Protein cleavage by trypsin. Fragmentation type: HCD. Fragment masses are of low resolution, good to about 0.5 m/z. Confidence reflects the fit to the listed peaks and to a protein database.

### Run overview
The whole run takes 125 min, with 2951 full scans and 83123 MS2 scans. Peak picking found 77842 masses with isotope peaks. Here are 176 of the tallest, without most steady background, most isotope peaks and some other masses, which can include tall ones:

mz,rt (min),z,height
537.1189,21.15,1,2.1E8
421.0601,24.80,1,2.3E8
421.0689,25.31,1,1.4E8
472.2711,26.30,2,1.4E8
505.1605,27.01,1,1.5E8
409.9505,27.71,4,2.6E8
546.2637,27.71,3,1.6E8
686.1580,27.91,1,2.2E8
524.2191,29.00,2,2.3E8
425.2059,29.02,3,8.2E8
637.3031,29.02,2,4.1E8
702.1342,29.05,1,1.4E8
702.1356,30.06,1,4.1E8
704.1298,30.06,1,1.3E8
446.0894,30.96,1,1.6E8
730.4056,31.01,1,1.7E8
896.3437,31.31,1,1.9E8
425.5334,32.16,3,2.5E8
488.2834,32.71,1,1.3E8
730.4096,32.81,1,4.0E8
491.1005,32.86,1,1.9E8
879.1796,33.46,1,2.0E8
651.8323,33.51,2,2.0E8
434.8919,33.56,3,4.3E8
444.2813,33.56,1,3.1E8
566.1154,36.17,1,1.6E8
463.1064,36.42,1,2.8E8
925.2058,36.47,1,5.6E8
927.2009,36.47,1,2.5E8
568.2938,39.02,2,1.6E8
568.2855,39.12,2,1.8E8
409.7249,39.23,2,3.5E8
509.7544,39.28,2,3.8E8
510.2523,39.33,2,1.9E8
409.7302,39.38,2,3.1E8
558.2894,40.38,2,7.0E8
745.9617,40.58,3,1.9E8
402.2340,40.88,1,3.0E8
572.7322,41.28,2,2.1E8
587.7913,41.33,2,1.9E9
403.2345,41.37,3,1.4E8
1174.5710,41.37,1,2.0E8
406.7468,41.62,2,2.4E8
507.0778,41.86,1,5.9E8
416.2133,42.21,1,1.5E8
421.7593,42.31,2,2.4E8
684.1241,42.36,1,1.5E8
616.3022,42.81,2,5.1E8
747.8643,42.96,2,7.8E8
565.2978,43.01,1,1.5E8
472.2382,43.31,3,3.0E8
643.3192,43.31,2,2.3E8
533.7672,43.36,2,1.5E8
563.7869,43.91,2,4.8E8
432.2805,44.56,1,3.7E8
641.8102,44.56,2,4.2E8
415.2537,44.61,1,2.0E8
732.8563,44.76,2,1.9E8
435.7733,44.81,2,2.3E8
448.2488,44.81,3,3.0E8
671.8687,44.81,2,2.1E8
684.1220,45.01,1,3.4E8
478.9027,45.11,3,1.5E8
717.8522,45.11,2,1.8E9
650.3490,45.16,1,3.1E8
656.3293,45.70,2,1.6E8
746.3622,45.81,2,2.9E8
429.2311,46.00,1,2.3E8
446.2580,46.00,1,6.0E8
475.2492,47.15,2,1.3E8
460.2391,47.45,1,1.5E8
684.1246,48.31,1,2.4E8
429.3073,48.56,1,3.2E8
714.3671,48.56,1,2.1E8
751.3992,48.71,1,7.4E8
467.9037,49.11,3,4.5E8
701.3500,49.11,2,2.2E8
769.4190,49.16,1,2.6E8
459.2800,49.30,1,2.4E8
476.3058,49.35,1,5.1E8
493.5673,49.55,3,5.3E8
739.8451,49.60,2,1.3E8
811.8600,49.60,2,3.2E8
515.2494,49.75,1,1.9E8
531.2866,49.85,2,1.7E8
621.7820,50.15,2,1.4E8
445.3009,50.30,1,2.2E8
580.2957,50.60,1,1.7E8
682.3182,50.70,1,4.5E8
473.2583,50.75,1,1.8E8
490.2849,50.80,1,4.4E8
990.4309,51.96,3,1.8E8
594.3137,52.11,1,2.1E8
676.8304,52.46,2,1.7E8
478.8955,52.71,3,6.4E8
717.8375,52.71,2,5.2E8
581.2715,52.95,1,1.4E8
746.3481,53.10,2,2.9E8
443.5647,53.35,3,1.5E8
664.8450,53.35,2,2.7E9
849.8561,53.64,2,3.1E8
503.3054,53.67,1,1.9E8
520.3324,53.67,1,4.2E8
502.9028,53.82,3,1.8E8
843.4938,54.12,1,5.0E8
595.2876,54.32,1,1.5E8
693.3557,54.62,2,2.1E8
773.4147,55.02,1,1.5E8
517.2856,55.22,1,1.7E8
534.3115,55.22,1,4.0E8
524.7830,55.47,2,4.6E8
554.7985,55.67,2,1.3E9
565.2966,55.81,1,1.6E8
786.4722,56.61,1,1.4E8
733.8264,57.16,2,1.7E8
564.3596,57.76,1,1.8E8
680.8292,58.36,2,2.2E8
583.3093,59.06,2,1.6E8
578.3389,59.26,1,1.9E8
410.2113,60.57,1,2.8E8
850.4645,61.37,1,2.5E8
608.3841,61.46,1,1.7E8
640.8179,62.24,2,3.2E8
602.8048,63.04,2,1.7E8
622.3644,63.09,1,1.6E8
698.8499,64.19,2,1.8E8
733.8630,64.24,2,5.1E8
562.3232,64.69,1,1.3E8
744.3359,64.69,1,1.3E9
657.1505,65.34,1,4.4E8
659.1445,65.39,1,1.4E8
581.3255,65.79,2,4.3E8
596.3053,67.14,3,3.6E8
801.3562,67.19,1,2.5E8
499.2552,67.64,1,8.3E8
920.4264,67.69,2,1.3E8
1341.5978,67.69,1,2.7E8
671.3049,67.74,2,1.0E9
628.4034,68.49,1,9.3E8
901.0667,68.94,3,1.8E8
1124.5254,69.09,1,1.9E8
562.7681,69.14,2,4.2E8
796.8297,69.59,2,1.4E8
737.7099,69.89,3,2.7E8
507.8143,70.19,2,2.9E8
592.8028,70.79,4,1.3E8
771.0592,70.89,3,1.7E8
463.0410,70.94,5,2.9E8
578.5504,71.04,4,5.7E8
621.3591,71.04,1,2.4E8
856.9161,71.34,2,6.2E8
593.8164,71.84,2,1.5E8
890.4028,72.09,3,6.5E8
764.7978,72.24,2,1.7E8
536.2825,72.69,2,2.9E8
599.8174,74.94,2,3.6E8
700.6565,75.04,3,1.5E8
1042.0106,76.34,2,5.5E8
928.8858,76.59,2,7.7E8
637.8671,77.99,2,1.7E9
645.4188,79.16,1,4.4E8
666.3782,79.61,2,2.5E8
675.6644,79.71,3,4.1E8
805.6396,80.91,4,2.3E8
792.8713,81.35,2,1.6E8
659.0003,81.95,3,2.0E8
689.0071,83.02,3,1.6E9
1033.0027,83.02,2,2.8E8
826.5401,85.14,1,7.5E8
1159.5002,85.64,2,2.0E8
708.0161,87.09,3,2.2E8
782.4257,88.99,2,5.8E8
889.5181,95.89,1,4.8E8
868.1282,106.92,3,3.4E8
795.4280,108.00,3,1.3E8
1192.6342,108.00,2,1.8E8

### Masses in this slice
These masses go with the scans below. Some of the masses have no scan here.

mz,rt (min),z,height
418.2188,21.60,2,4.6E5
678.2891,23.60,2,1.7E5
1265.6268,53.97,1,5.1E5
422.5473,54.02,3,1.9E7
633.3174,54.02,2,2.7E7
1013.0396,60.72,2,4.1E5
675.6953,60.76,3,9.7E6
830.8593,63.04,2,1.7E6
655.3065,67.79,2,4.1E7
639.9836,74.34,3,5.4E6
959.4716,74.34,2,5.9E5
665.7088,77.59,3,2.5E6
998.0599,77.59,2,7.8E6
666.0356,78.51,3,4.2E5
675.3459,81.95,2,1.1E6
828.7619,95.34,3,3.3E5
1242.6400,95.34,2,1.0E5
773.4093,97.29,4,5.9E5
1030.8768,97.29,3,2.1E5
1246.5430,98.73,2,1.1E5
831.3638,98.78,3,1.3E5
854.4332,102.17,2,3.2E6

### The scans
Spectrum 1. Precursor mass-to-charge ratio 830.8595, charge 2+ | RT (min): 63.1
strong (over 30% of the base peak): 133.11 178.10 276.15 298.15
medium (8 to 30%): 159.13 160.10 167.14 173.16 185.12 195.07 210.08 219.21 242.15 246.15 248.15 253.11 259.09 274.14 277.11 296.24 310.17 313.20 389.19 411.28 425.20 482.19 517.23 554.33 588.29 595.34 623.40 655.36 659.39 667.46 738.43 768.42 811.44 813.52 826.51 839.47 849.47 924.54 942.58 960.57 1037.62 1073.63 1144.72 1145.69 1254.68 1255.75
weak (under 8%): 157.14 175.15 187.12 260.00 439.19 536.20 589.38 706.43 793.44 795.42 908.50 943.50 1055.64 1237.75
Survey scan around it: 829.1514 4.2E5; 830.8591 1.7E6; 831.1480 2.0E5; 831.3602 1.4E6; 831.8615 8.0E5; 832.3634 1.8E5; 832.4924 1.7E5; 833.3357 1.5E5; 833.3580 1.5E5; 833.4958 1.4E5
Fragment matches: 219.21: y2, 248.15: a2, 276.15: b2, 389.19: b3, 517.23: b4, 588.29: b5, 589.38: b5+i, 659.39: y6, 960.57: y9, 1055.64: y10-H2O, 1073.63: y10, 1144.72: y11, 1145.69: y11+i, 1237.75: b11-NH3, 1254.68: y12-H2O or b11
Assignment: DC(cam)LQALEDGHDTSSI (confidence 99%)

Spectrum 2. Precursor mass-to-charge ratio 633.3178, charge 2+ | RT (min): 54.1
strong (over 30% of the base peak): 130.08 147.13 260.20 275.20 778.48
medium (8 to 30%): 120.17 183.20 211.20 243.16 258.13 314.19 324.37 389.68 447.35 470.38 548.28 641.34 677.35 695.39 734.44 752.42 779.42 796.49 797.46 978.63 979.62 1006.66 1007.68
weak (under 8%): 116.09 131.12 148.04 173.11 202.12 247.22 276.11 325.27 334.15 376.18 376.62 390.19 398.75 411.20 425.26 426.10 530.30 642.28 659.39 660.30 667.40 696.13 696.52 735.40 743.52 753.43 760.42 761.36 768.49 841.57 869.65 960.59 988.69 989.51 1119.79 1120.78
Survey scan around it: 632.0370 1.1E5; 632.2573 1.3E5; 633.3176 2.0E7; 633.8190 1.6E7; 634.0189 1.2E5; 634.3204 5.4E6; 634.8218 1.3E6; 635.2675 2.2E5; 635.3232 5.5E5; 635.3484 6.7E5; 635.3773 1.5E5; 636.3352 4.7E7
Fragment matches: 120.17: imm F, 130.08: y1-NH3, 147.13: y1, 243.16: y2-NH3, 247.22: a2, 258.13: b2-NH3, 260.20: y2, 275.20: b2, 314.19: b3-H2O, 447.35: b8(2+), 470.38: y4, 530.30: b5-H2O, 548.28: b5, 667.40: a6, 677.35: b6-H2O, 695.39: b6, 768.49: a7, 778.48: b7-H2O, 779.42: b7-H2O+i, 796.49: b7, 797.46: b7+i, 1006.66: b9, 1007.68: b9+i
Assignment: HHGSEFTPLLQ (confidence 99%)

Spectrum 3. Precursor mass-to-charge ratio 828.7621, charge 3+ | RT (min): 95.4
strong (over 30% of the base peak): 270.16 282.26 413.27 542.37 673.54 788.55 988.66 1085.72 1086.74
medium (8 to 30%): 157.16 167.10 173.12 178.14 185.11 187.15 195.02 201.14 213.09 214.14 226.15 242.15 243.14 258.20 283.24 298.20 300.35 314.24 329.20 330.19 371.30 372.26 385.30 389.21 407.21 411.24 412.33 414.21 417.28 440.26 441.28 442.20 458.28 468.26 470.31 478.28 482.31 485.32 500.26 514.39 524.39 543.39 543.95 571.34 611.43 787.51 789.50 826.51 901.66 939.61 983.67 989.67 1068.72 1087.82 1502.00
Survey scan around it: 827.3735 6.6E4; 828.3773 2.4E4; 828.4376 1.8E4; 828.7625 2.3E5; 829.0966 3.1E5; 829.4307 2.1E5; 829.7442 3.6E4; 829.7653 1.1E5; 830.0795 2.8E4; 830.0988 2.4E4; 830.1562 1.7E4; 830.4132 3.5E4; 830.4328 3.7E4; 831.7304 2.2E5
Fragment matches: 173.12: a2, 201.14: b2, 242.15: y2-H2O, 243.14: y2-NH3 or y4(2+), 282.26: b3-H2O, 300.35: b3, 371.30: y3-NH3, 385.30: a4, 413.27: b4, 468.26: y4-NH3, 485.32: y4, 514.39: a5, 524.39: b5-H2O or y5-H2O, 542.37: y5 or b5, 673.54: y6, 788.55: y7, 789.50: y7+i, 901.66: y8, 983.67: b9, 988.66: y9, 989.67: y9+i, 1085.72: y10, 1086.74: y10+i
Assignment: LSVLEAEQLPDGFPSIDMGPQLK (confidence 99%)

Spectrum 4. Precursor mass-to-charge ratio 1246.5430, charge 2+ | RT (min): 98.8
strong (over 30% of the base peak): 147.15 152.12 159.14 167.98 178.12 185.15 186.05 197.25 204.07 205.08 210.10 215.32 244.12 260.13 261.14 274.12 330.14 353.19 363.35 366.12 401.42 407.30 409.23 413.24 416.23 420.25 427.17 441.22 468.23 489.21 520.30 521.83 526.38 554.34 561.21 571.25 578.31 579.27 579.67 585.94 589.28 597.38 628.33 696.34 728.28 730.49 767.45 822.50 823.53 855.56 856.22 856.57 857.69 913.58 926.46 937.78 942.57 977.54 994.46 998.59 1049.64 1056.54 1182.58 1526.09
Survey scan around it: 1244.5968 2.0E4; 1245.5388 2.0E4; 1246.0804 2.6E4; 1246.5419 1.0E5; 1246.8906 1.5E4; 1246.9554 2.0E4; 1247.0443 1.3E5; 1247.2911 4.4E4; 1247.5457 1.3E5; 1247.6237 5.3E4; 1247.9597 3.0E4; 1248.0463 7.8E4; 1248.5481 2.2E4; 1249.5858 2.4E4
Fragment matches: 147.15: y1, 159.14: imm W, 260.13: y2, 407.30: y3, 420.25: b4, 520.30: y4, 822.50: y7
Assignment: C(cam)SDGWGFDATTLDEDGNMLFLK (confidence 90%)

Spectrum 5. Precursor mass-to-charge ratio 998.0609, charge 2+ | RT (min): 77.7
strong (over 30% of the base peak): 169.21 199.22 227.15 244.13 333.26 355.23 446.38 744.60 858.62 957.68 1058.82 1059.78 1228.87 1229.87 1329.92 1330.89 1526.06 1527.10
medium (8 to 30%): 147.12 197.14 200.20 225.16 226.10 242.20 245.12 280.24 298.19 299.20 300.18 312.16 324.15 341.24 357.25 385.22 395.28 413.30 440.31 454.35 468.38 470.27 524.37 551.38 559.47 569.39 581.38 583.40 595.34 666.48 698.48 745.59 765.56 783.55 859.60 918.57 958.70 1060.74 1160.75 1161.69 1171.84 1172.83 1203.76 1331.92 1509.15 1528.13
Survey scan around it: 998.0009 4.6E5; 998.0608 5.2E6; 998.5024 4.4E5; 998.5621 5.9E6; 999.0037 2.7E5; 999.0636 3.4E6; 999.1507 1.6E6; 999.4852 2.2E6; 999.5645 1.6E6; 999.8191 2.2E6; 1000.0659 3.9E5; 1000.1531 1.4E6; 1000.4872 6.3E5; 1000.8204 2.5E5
Fragment matches: 147.12: y1, 199.22: a2, 227.15: b2, 333.26: y3, 355.23: b3, 446.38: y4, 470.27: b4, 559.47: y5, 666.48: b6, 744.60: y7, 745.59: y7+i, 858.62: y8, 859.60: y8+i, 957.68: y9, 958.70: y9+i, 1058.82: y10, 1059.78: y10+i, 1171.84: y11, 1172.83: y11+i, 1228.87: y12, 1229.87: y12+i, 1329.92: y13, 1330.89: y13+i, 1526.06: y15, 1527.10: y15+i
Assignment: LIQDPVTGLTVNGQIIGEK (confidence 99%)

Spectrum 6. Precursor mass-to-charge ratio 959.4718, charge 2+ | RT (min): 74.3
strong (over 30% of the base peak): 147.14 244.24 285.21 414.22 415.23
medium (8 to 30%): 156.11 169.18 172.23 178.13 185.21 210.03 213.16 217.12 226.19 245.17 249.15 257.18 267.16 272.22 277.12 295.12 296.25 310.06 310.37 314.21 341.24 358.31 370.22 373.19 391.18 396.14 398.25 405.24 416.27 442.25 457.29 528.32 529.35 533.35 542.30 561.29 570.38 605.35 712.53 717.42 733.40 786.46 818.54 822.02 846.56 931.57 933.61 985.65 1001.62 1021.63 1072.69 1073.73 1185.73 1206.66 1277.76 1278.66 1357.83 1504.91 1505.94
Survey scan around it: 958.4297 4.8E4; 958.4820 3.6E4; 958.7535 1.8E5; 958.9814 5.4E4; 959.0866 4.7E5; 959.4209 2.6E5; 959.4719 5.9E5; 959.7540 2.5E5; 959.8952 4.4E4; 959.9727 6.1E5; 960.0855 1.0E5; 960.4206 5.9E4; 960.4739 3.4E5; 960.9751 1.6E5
Fragment matches: 147.14: y1, 226.19: y2-H2O, 244.24: y2, 249.15: a2, 277.12: b2, 341.24: y3-NH3, 358.31: y3, 398.25: y4-NH3, 414.22: b3, 528.32: y5, 529.35: y5+i, 533.35: a4, 561.29: b4, 712.53: y7, 733.40: b6, 818.54: a7, 846.56: b7, 933.61: b8, 985.65: y10, 1072.69: y11, 1073.73: y11+i, 1185.73: y12, 1206.66: b11, 1277.76: b12, 1278.66: b12+i, 1357.83: y14, 1504.91: y15, 1505.94: y15+i
Assignment: FEHFGDLSSADAILGNPK (confidence 99%)

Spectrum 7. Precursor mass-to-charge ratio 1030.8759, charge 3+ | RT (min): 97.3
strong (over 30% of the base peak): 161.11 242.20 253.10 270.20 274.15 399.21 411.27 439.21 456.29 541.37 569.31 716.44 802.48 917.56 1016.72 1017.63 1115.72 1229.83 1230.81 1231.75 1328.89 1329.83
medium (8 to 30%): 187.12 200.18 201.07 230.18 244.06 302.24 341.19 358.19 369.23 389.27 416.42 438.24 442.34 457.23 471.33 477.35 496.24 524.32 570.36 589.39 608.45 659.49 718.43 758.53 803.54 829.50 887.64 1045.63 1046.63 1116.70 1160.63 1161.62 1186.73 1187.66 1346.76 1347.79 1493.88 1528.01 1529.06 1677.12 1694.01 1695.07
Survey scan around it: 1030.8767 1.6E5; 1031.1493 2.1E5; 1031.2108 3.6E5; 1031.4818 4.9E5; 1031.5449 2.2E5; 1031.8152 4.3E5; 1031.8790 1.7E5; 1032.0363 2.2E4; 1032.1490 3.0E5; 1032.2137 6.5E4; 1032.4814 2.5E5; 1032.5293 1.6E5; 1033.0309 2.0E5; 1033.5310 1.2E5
Fragment matches: 389.27: b3, 416.42: y4, 442.34: b4-H2O, 589.39: b5, 659.49: y7, 718.43: b6, 758.53: y8, 887.64: y9, 917.56: b8, 1016.72: y10, 1017.63: y10+i, 1115.72: y11, 1116.70: y11+i, 1229.83: y12, 1230.81: y12+i, 1328.89: y13, 1528.01: y15, 1529.06: y15+i
Assignment: (carb)-MLTAEEKASVISLFAKVNVEEVGGEALGR (confidence 55%)

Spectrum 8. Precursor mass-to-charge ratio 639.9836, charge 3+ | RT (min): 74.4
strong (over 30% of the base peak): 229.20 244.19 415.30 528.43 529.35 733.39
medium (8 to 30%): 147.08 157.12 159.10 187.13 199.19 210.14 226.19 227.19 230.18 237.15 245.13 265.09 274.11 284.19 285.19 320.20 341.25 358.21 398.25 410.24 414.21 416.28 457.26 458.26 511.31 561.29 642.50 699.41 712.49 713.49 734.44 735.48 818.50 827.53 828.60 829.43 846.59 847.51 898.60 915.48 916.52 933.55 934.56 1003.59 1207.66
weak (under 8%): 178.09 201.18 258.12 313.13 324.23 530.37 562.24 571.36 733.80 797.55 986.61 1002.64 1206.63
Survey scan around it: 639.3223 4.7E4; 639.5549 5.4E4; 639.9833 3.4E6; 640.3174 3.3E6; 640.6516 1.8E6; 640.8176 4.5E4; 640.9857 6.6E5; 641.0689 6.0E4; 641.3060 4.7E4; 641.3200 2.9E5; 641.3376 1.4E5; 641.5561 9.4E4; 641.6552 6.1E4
Same neutral mass as scan 6, at another charge and at about the same time. Shared peaks include that scan's b6, b8, b11, y1, y2, y3, y5 and y7.
Fragment matches: 147.08: y1, 226.19: y2-H2O, 244.19: y2, 341.25: y3-NH3, 358.21: y3, 398.25: y4-NH3, 414.21: b3, 415.30: y4, 416.28: y4+i, 528.43: y5, 529.35: y5+i, 561.29: b4, 712.49: y7, 733.39: b6, 827.53: y8, 898.60: y9, 915.48: b8-H2O, 916.52: b8-H2O+i, 933.55: b8, 1206.63: b11
Assignment: FEHFGDLSSADAILGNPK (confidence 99%)

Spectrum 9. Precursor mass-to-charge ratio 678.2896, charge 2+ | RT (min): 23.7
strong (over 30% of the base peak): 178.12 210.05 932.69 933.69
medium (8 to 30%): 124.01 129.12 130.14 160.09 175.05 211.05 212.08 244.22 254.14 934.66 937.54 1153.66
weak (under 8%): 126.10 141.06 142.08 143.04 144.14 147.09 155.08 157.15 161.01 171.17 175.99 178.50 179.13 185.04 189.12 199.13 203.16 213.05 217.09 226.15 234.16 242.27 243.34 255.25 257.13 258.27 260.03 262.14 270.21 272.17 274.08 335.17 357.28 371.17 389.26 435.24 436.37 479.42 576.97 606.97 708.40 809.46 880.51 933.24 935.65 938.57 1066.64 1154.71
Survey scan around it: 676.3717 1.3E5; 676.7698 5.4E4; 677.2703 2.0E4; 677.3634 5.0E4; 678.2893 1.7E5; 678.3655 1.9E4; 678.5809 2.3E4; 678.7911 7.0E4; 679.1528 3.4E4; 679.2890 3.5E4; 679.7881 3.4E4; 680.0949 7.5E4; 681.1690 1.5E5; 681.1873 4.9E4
Fragment matches: 157.15: y1-H2O, 175.05: y1 or a2, 203.16: b2, 262.14: a3, 272.17: b3-H2O, 335.17: y2, 708.40: y5, 809.46: y6, 880.51: y7, 937.54: y8, 938.57: y8+i, 1066.64: y9, 1153.66: y10, 1154.71: y10+i
Assignment: TTSEGATNC(cam)VC(cam)R (confidence 90%)

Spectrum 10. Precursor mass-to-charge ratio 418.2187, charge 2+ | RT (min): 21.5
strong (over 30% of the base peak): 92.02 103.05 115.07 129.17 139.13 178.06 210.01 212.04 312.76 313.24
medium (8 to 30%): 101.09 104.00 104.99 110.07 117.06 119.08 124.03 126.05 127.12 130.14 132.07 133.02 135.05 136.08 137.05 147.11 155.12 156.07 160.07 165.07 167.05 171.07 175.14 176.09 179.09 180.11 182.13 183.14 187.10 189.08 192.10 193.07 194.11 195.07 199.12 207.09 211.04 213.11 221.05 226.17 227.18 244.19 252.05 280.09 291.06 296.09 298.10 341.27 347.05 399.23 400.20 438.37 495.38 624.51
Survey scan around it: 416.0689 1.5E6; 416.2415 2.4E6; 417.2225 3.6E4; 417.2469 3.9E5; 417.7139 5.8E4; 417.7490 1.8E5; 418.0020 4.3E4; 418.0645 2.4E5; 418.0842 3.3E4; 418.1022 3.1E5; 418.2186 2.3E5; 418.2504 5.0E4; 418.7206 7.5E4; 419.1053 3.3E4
Fragment matches: 115.07: b1, 129.17: y1-H2O, 147.11: y1, 212.04: b2, 226.17: y2-H2O, 244.19: y2, 312.76: y6(2+), 313.24: a3, 341.27: y3, 438.37: y4, 495.38: y5
Assignment: (cam)-GPEGPPPK (confidence 80%)

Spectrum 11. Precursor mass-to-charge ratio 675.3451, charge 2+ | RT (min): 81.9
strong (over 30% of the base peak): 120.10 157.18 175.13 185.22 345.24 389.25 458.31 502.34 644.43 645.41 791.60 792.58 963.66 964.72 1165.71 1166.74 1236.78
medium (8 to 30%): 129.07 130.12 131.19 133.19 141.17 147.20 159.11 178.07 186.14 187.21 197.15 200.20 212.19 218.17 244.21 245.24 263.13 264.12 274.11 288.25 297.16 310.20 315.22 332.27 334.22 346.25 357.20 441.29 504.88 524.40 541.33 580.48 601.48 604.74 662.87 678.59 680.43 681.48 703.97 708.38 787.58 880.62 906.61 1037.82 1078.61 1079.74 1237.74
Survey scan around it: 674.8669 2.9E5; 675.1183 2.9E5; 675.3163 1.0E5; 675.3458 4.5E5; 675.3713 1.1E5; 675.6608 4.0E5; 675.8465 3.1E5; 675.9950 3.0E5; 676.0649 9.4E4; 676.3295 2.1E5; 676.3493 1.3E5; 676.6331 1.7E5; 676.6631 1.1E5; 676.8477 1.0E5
Fragment matches: 120.10: imm F, 157.18: a2 or y1-H2O, 159.11: imm W, 175.13: y1, 185.22: b2, 244.21: a3, 288.25: y2, 345.24: y3, 441.29: y4-NH3, 458.31: y4, 541.33: b6-H2O, 644.43: y5, 791.60: y6, 792.58: y6+i, 906.61: y7, 963.66: y8, 964.72: y8+i, 1078.61: y9, 1165.71: y10, 1166.74: y10+i, 1236.78: y11, 1237.74: y11+i
Assignment: LASDGDFWIGLR (confidence 99%)

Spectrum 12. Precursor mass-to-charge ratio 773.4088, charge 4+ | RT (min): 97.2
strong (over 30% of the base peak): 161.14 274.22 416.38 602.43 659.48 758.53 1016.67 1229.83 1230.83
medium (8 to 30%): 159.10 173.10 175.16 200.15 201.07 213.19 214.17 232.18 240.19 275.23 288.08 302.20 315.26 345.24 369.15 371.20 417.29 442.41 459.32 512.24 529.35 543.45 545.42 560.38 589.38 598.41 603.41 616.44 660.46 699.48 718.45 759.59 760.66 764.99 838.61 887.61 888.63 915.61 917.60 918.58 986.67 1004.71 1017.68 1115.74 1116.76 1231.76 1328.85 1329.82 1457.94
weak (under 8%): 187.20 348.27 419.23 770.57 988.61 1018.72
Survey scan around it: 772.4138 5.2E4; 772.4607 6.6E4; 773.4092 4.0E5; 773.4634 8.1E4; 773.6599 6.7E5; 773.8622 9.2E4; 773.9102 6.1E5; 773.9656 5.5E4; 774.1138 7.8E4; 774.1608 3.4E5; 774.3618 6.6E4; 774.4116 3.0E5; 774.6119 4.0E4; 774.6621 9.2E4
Fragment matches: 175.16: b1, 214.17: y2-H2O, 232.18: y2, 345.24: y3, 416.38: y4, 417.29: y4+i, 442.41: b4-H2O, 459.32: b8(2+), 545.42: y5, 589.38: b5, 602.43: y6, 603.41: y6+i, 659.48: y7, 660.46: y7+i, 718.45: b6, 758.53: y8, 759.59: y8+i, 887.61: y9, 917.60: b8, 918.58: b8+i, 988.61: b18(2+), 1004.71: b9, 1016.67: y10, 1017.68: y10+i, 1115.74: y11, 1116.76: y11+i, 1229.83: y12, 1230.83: y12+i, 1328.85: y13, 1329.82: y13+i
Assignment: (carb)-MLTAEEKASVISLFAKVNVEEVGGEALGR (confidence 85%)

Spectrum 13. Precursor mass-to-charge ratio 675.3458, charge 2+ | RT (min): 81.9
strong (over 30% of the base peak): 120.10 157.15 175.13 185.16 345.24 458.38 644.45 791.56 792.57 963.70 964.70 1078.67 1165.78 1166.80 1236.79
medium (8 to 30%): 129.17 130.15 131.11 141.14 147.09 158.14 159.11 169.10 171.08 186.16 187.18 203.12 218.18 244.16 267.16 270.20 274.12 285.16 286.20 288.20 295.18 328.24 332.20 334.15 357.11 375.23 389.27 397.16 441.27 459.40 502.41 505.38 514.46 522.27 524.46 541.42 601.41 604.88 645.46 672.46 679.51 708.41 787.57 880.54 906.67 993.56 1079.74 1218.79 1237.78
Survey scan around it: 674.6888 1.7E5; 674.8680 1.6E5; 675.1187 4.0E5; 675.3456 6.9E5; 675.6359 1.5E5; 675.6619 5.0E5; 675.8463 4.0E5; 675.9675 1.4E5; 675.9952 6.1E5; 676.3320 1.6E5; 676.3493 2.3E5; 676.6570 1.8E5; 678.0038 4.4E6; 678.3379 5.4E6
Same precursor as scan 11 and at about the same time. Shared peaks include scan 11's y4, y5, y6, y7, y8, y9, y10 and y11.
Fragment matches: 120.10: imm F, 157.15: a2 or y1-H2O, 159.11: imm W, 175.13: y1, 185.16: b2, 244.16: a3, 270.20: y2-H2O, 288.20: y2, 328.24: y3-NH3, 345.24: y3, 441.27: y4-NH3, 458.38: y4, 459.40: y4+i, 541.42: b6-H2O, 644.45: y5, 791.56: y6, 792.57: y6+i, 906.67: y7, 963.70: y8, 964.70: y8+i, 1078.67: y9, 1079.74: y9+i, 1165.78: y10, 1166.80: y10+i, 1236.79: y11, 1237.78: y11+i
Assignment: LASDGDFWIGLR (confidence 99%)

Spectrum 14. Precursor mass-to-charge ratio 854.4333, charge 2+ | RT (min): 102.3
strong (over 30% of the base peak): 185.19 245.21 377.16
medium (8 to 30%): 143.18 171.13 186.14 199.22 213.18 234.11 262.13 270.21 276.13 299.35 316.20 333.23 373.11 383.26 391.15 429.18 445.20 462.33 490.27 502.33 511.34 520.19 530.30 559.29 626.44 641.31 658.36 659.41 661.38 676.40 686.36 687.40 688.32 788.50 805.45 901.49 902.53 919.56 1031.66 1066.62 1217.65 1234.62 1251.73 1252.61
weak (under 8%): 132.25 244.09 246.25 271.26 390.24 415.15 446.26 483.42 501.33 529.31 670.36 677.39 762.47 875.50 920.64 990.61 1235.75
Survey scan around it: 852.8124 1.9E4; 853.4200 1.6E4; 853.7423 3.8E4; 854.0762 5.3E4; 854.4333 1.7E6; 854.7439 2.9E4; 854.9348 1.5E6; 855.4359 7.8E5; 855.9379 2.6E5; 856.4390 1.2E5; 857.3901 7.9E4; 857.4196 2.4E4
Fragment matches: 132.25: y1, 234.11: a2, 244.09: b2-H2O, 245.21: y2, 262.13: b2, 377.16: b3, 462.33: a4, 490.27: b4, 529.31: b5-H2O, 530.30: b5-NH3, 658.36: b6-H2O, 676.40: b6, 677.39: b6+i, 788.50: b7-NH3, 805.45: b7, 901.49: b8-H2O, 902.53: b8-NH3, 919.56: b8, 920.64: b8+i, 1066.62: b9, 1234.62: b11-NH3, 1235.75: b11-NH3+i, 1251.73: b11, 1252.61: b11+i
Assignment: FNDLGEENFQGLVLI (confidence 99%)

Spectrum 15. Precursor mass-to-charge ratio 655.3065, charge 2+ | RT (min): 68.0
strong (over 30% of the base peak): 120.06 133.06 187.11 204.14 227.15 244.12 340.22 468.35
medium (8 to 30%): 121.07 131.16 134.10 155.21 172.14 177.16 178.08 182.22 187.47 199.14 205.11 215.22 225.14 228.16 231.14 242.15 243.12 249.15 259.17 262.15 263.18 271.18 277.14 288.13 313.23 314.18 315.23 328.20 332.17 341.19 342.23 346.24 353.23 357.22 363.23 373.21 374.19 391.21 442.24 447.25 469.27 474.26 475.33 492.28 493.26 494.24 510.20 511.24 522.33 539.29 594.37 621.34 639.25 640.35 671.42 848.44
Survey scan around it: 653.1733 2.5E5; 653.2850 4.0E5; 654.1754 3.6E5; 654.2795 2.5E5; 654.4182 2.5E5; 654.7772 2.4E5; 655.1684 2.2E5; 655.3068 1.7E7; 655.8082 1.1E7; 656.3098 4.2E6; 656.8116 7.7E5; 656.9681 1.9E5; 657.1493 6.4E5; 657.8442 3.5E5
Fragment matches: 133.06: y1, 177.16: a2, 187.11: b2-H2O, 204.14: y2, 205.11: b2, 244.12: b3-H2O, 262.15: b3, 314.18: y3-H2O, 332.17: y3, 363.23: a4, 373.21: b4-H2O, 391.21: b4, 621.34: b6-H2O, 639.25: b6, 671.42: y6
Assignment: FGGEFTPELQAN (confidence 98%)

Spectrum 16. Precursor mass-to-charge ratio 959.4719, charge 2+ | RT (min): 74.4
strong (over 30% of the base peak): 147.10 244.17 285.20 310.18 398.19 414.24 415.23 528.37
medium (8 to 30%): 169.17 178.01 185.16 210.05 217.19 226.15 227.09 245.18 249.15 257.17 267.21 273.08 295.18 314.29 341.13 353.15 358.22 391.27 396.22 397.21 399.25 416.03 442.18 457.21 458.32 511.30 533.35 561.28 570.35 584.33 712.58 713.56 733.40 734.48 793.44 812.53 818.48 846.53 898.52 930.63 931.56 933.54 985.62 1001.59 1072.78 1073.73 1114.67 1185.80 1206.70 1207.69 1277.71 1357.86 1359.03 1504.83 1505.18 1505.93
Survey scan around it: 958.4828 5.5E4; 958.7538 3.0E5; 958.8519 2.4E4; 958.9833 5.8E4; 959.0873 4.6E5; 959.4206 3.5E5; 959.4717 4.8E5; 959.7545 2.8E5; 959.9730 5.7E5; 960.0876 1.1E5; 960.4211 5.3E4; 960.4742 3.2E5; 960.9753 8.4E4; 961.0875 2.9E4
Same precursor as scan 6 and at about the same time. Recurring here: that scan's y2, y3, y5, y7, y10, y12, y14 and y15.
Fragment matches: 147.10: y1, 226.15: y2-H2O, 244.17: y2, 249.15: a2, 358.22: y3, 396.22: b3-H2O, 398.19: y4-NH3, 414.24: b3, 511.30: y5-NH3, 528.37: y5, 533.35: a4, 561.28: b4, 712.58: y7, 713.56: y7+i, 733.40: b6, 818.48: a7, 846.53: b7, 898.52: y9, 933.54: b8, 985.62: y10, 1185.80: y12, 1206.70: b11, 1207.69: b11+i, 1277.71: b12, 1357.86: y14, 1504.83: y15
Assignment: FEHFGDLSSADAILGNPK (confidence 99%)

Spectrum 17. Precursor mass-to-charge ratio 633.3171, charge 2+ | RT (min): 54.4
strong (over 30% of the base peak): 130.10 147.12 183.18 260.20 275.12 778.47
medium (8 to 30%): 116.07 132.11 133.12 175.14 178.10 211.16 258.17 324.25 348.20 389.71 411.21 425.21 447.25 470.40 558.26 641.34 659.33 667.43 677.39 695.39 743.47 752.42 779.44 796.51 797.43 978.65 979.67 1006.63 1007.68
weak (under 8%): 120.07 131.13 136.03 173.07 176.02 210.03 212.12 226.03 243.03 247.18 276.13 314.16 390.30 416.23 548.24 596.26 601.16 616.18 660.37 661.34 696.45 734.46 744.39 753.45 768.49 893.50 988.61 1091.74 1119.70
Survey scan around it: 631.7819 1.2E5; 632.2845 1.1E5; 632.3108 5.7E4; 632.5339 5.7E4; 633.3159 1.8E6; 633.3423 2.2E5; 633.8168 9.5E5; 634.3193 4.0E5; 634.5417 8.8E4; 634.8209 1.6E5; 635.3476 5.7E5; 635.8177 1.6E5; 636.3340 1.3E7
Same precursor as scan 2 and at about the same time. Recurring here: scan 2's b5, b6, b7, b8(2+), b9, y1, y2 and y4.
Fragment matches: 120.07: imm F, 130.10: y1-NH3, 147.12: y1, 247.18: a2, 260.20: y2, 275.12: b2, 314.16: b3-H2O, 348.20: b6(2+), 447.25: b8(2+), 470.40: y4, 548.24: b5, 677.39: b6-H2O, 695.39: b6, 696.45: b6+i, 768.49: a7, 778.47: b7-H2O, 779.44: b7-H2O+i, 796.51: b7, 893.50: b8, 988.61: b9-H2O, 1006.63: b9, 1119.70: b10
Assignment: HHGSEFTPLLQ (confidence 99%)

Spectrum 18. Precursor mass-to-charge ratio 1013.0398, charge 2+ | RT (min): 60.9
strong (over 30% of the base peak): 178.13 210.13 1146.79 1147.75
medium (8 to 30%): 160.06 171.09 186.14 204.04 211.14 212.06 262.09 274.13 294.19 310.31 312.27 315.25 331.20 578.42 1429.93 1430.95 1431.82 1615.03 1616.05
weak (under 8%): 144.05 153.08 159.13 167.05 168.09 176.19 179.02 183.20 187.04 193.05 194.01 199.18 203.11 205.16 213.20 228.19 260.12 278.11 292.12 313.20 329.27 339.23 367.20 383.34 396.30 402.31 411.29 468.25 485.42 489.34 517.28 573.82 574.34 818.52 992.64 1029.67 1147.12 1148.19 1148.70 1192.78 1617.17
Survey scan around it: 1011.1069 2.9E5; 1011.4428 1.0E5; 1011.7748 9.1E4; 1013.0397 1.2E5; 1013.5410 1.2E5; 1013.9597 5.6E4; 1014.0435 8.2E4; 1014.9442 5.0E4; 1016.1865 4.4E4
Fragment matches: 171.09: a2, 199.18: b2, 294.19: b3-H2O, 312.27: b3, 329.27: y3, 383.34: a4, 411.29: b4, 468.25: b5, 489.34: y4, 578.42: b6-H2O, 992.64: y9, 1146.79: y11, 1429.93: y14, 1615.03: y16, 1616.05: y16+i
Assignment: TPIVGQPSVPGGPVHLC(cam)PGR (confidence 90%)

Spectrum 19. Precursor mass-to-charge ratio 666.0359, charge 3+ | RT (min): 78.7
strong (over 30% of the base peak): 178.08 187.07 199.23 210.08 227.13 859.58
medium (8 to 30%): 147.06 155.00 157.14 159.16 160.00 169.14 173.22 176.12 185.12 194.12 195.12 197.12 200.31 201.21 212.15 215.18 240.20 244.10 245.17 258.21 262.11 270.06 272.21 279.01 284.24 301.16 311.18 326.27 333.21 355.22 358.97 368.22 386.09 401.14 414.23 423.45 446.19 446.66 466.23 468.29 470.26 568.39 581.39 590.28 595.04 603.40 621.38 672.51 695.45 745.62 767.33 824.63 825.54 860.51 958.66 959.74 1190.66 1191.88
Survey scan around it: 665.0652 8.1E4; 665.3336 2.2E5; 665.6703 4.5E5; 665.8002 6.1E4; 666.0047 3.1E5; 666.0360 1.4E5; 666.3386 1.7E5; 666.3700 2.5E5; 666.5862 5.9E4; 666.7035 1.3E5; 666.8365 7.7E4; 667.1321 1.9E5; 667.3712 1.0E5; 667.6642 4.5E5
Relative to scan 5, the neutral mass is about 0.98 Da heavier. Shared peaks include scan 5's b2, b3, b4, y1, y3 and y4.
Fragment matches: 147.06: y1, 178.08: b3(2+), 199.23: a2, 227.13: b2, 258.21: y2-H2O, 333.21: y3, 355.22: b3, 446.19: y4, 470.26: b4, 824.63: b8, 859.58: y8, 860.51: y8+i, 958.66: y9, 959.74: y9+i
Assignment: LIQDPVTGLTVN(deam)GQIIGEK (confidence 60%) / LIQDPVTGLTVNGQ(deam)IIGEK (confidence 40%)
The doubt is over which residue is modified.

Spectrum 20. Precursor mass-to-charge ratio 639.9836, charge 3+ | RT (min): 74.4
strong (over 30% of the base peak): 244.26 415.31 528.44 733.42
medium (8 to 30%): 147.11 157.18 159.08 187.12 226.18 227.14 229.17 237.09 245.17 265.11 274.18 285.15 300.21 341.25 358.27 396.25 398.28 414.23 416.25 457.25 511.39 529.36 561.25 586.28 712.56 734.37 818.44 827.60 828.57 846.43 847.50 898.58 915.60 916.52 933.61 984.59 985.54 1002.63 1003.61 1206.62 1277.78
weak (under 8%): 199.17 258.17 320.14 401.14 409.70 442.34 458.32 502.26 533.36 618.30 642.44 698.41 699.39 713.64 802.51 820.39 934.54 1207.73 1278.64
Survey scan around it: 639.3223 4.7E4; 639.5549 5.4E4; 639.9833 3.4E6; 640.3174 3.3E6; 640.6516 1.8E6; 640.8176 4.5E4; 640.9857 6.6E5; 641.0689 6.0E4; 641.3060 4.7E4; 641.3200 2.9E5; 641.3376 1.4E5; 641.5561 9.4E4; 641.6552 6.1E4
The same precursor as scan 8 and at about the same time. Shared peaks include scan 8's y1, y2, y3, y4, y5, y7, y8 and y9.
Fragment matches: 147.11: y1, 226.18: y2-H2O, 244.26: y2, 341.25: y3-NH3, 358.27: y3, 396.25: b3-H2O, 398.28: y4-NH3, 414.23: b3, 415.31: y4, 416.25: y4+i, 528.44: y5, 529.36: y5+i, 533.36: a4, 561.25: b4, 618.30: b5, 712.56: y7, 713.64: y7+i, 733.42: b6, 734.37: b6+i, 818.44: a7, 827.60: y8, 828.57: y8+i, 846.43: b7, 847.50: b7+i, 898.58: y9, 933.61: b8, 985.54: y10, 1206.62: b11, 1207.73: b11+i, 1277.78: b12, 1278.64: b12+i
Assignment: FEHFGDLSSADAILGNPK (confidence 99%)

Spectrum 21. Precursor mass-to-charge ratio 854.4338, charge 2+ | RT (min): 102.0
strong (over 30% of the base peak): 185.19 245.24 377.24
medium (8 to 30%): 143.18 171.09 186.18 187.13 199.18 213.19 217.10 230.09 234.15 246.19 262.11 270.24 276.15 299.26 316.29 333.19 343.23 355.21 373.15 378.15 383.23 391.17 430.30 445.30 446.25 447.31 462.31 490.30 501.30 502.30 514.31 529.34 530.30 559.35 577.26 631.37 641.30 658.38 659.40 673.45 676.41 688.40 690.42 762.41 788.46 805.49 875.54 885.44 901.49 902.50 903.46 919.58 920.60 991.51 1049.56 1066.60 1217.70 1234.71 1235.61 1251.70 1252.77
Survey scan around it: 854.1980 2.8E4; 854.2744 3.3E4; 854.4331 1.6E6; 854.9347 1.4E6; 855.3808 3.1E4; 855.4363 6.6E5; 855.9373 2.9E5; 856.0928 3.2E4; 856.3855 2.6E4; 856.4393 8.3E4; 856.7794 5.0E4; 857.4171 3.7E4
Same precursor as scan 14 and at about the same time. The peaks in common include scan 14's b3, b4, b6, b7, b8, b9, b11 and y2.
Fragment matches: 234.15: a2, 245.24: y2, 262.11: b2, 377.24: b3, 378.15: b3+i, 462.31: a4, 490.30: b4, 514.31: y5, 529.34: b5-H2O, 530.30: b5-NH3, 658.38: b6-H2O, 676.41: b6, 788.46: b7-NH3, 805.49: b7, 901.49: b8-H2O, 902.50: b8-NH3, 919.58: b8, 920.60: b8+i, 1049.56: b9-NH3, 1066.60: b9, 1251.70: b11, 1252.77: b11+i
Assignment: FNDLGEENFQGLVLI (confidence 99%)

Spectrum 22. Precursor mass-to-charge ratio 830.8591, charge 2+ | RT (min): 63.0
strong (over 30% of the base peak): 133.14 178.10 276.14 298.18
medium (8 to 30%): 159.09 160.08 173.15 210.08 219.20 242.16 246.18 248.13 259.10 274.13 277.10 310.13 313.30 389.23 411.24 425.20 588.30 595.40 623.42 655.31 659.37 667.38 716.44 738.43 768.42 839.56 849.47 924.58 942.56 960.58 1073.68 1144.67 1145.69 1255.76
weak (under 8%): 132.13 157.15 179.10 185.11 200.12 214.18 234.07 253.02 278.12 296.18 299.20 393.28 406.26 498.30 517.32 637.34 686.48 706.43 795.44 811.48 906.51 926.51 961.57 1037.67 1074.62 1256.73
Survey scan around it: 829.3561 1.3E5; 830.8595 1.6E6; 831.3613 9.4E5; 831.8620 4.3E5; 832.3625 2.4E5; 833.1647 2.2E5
Same precursor as scan 1 and at about the same time. The peaks in common include scan 1's b3, b4, b5, y2, y6, y9, y10 and y11.
Fragment matches: 132.13: y1, 219.20: y2, 248.13: a2, 276.14: b2, 389.23: b3, 517.32: b4, 588.30: b5, 659.37: y6, 716.44: y7, 960.58: y9, 961.57: y9+i, 1073.68: y10, 1074.62: y10+i, 1144.67: y11, 1145.69: y11+i
Assignment: DC(cam)LQALEDGHDTSSI (confidence 99%)

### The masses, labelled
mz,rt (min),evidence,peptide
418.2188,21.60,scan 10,(cam)-GPEGPPPK (uncertain)
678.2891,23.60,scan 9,TTSEGATNC(cam)VC(cam)R
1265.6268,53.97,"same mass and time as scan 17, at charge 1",HHGSEFTPLLQ
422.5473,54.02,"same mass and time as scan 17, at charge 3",HHGSEFTPLLQ
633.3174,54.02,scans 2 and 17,HHGSEFTPLLQ
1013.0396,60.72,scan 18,TPIVGQPSVPGGPVHLC(cam)PGR
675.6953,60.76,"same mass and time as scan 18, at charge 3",TPIVGQPSVPGGPVHLC(cam)PGR
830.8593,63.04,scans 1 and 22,DC(cam)LQALEDGHDTSSI
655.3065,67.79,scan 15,FGGEFTPELQAN
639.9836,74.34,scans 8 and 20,FEHFGDLSSADAILGNPK
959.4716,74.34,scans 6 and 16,FEHFGDLSSADAILGNPK
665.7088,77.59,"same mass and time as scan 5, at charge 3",LIQDPVTGLTVNGQIIGEK
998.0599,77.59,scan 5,LIQDPVTGLTVNGQIIGEK
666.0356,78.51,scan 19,LIQDPVTGLTVN(deam)GQIIGEK (site uncertain)
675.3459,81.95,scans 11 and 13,LASDGDFWIGLR
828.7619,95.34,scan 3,LSVLEAEQLPDGFPSIDMGPQLK
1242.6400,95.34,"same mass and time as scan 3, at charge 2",LSVLEAEQLPDGFPSIDMGPQLK
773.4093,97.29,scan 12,(carb)-MLTAEEKASVISLFAKVNVEEVGGEALGR
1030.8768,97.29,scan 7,(carb)-MLTAEEKASVISLFAKVNVEEVGGEALGR (uncertain)
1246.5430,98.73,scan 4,C(cam)SDGWGFDATTLDEDGNMLFLK
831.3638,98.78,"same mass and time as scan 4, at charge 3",C(cam)SDGWGFDATTLDEDGNMLFLK
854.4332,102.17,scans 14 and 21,FNDLGEENFQGLVLI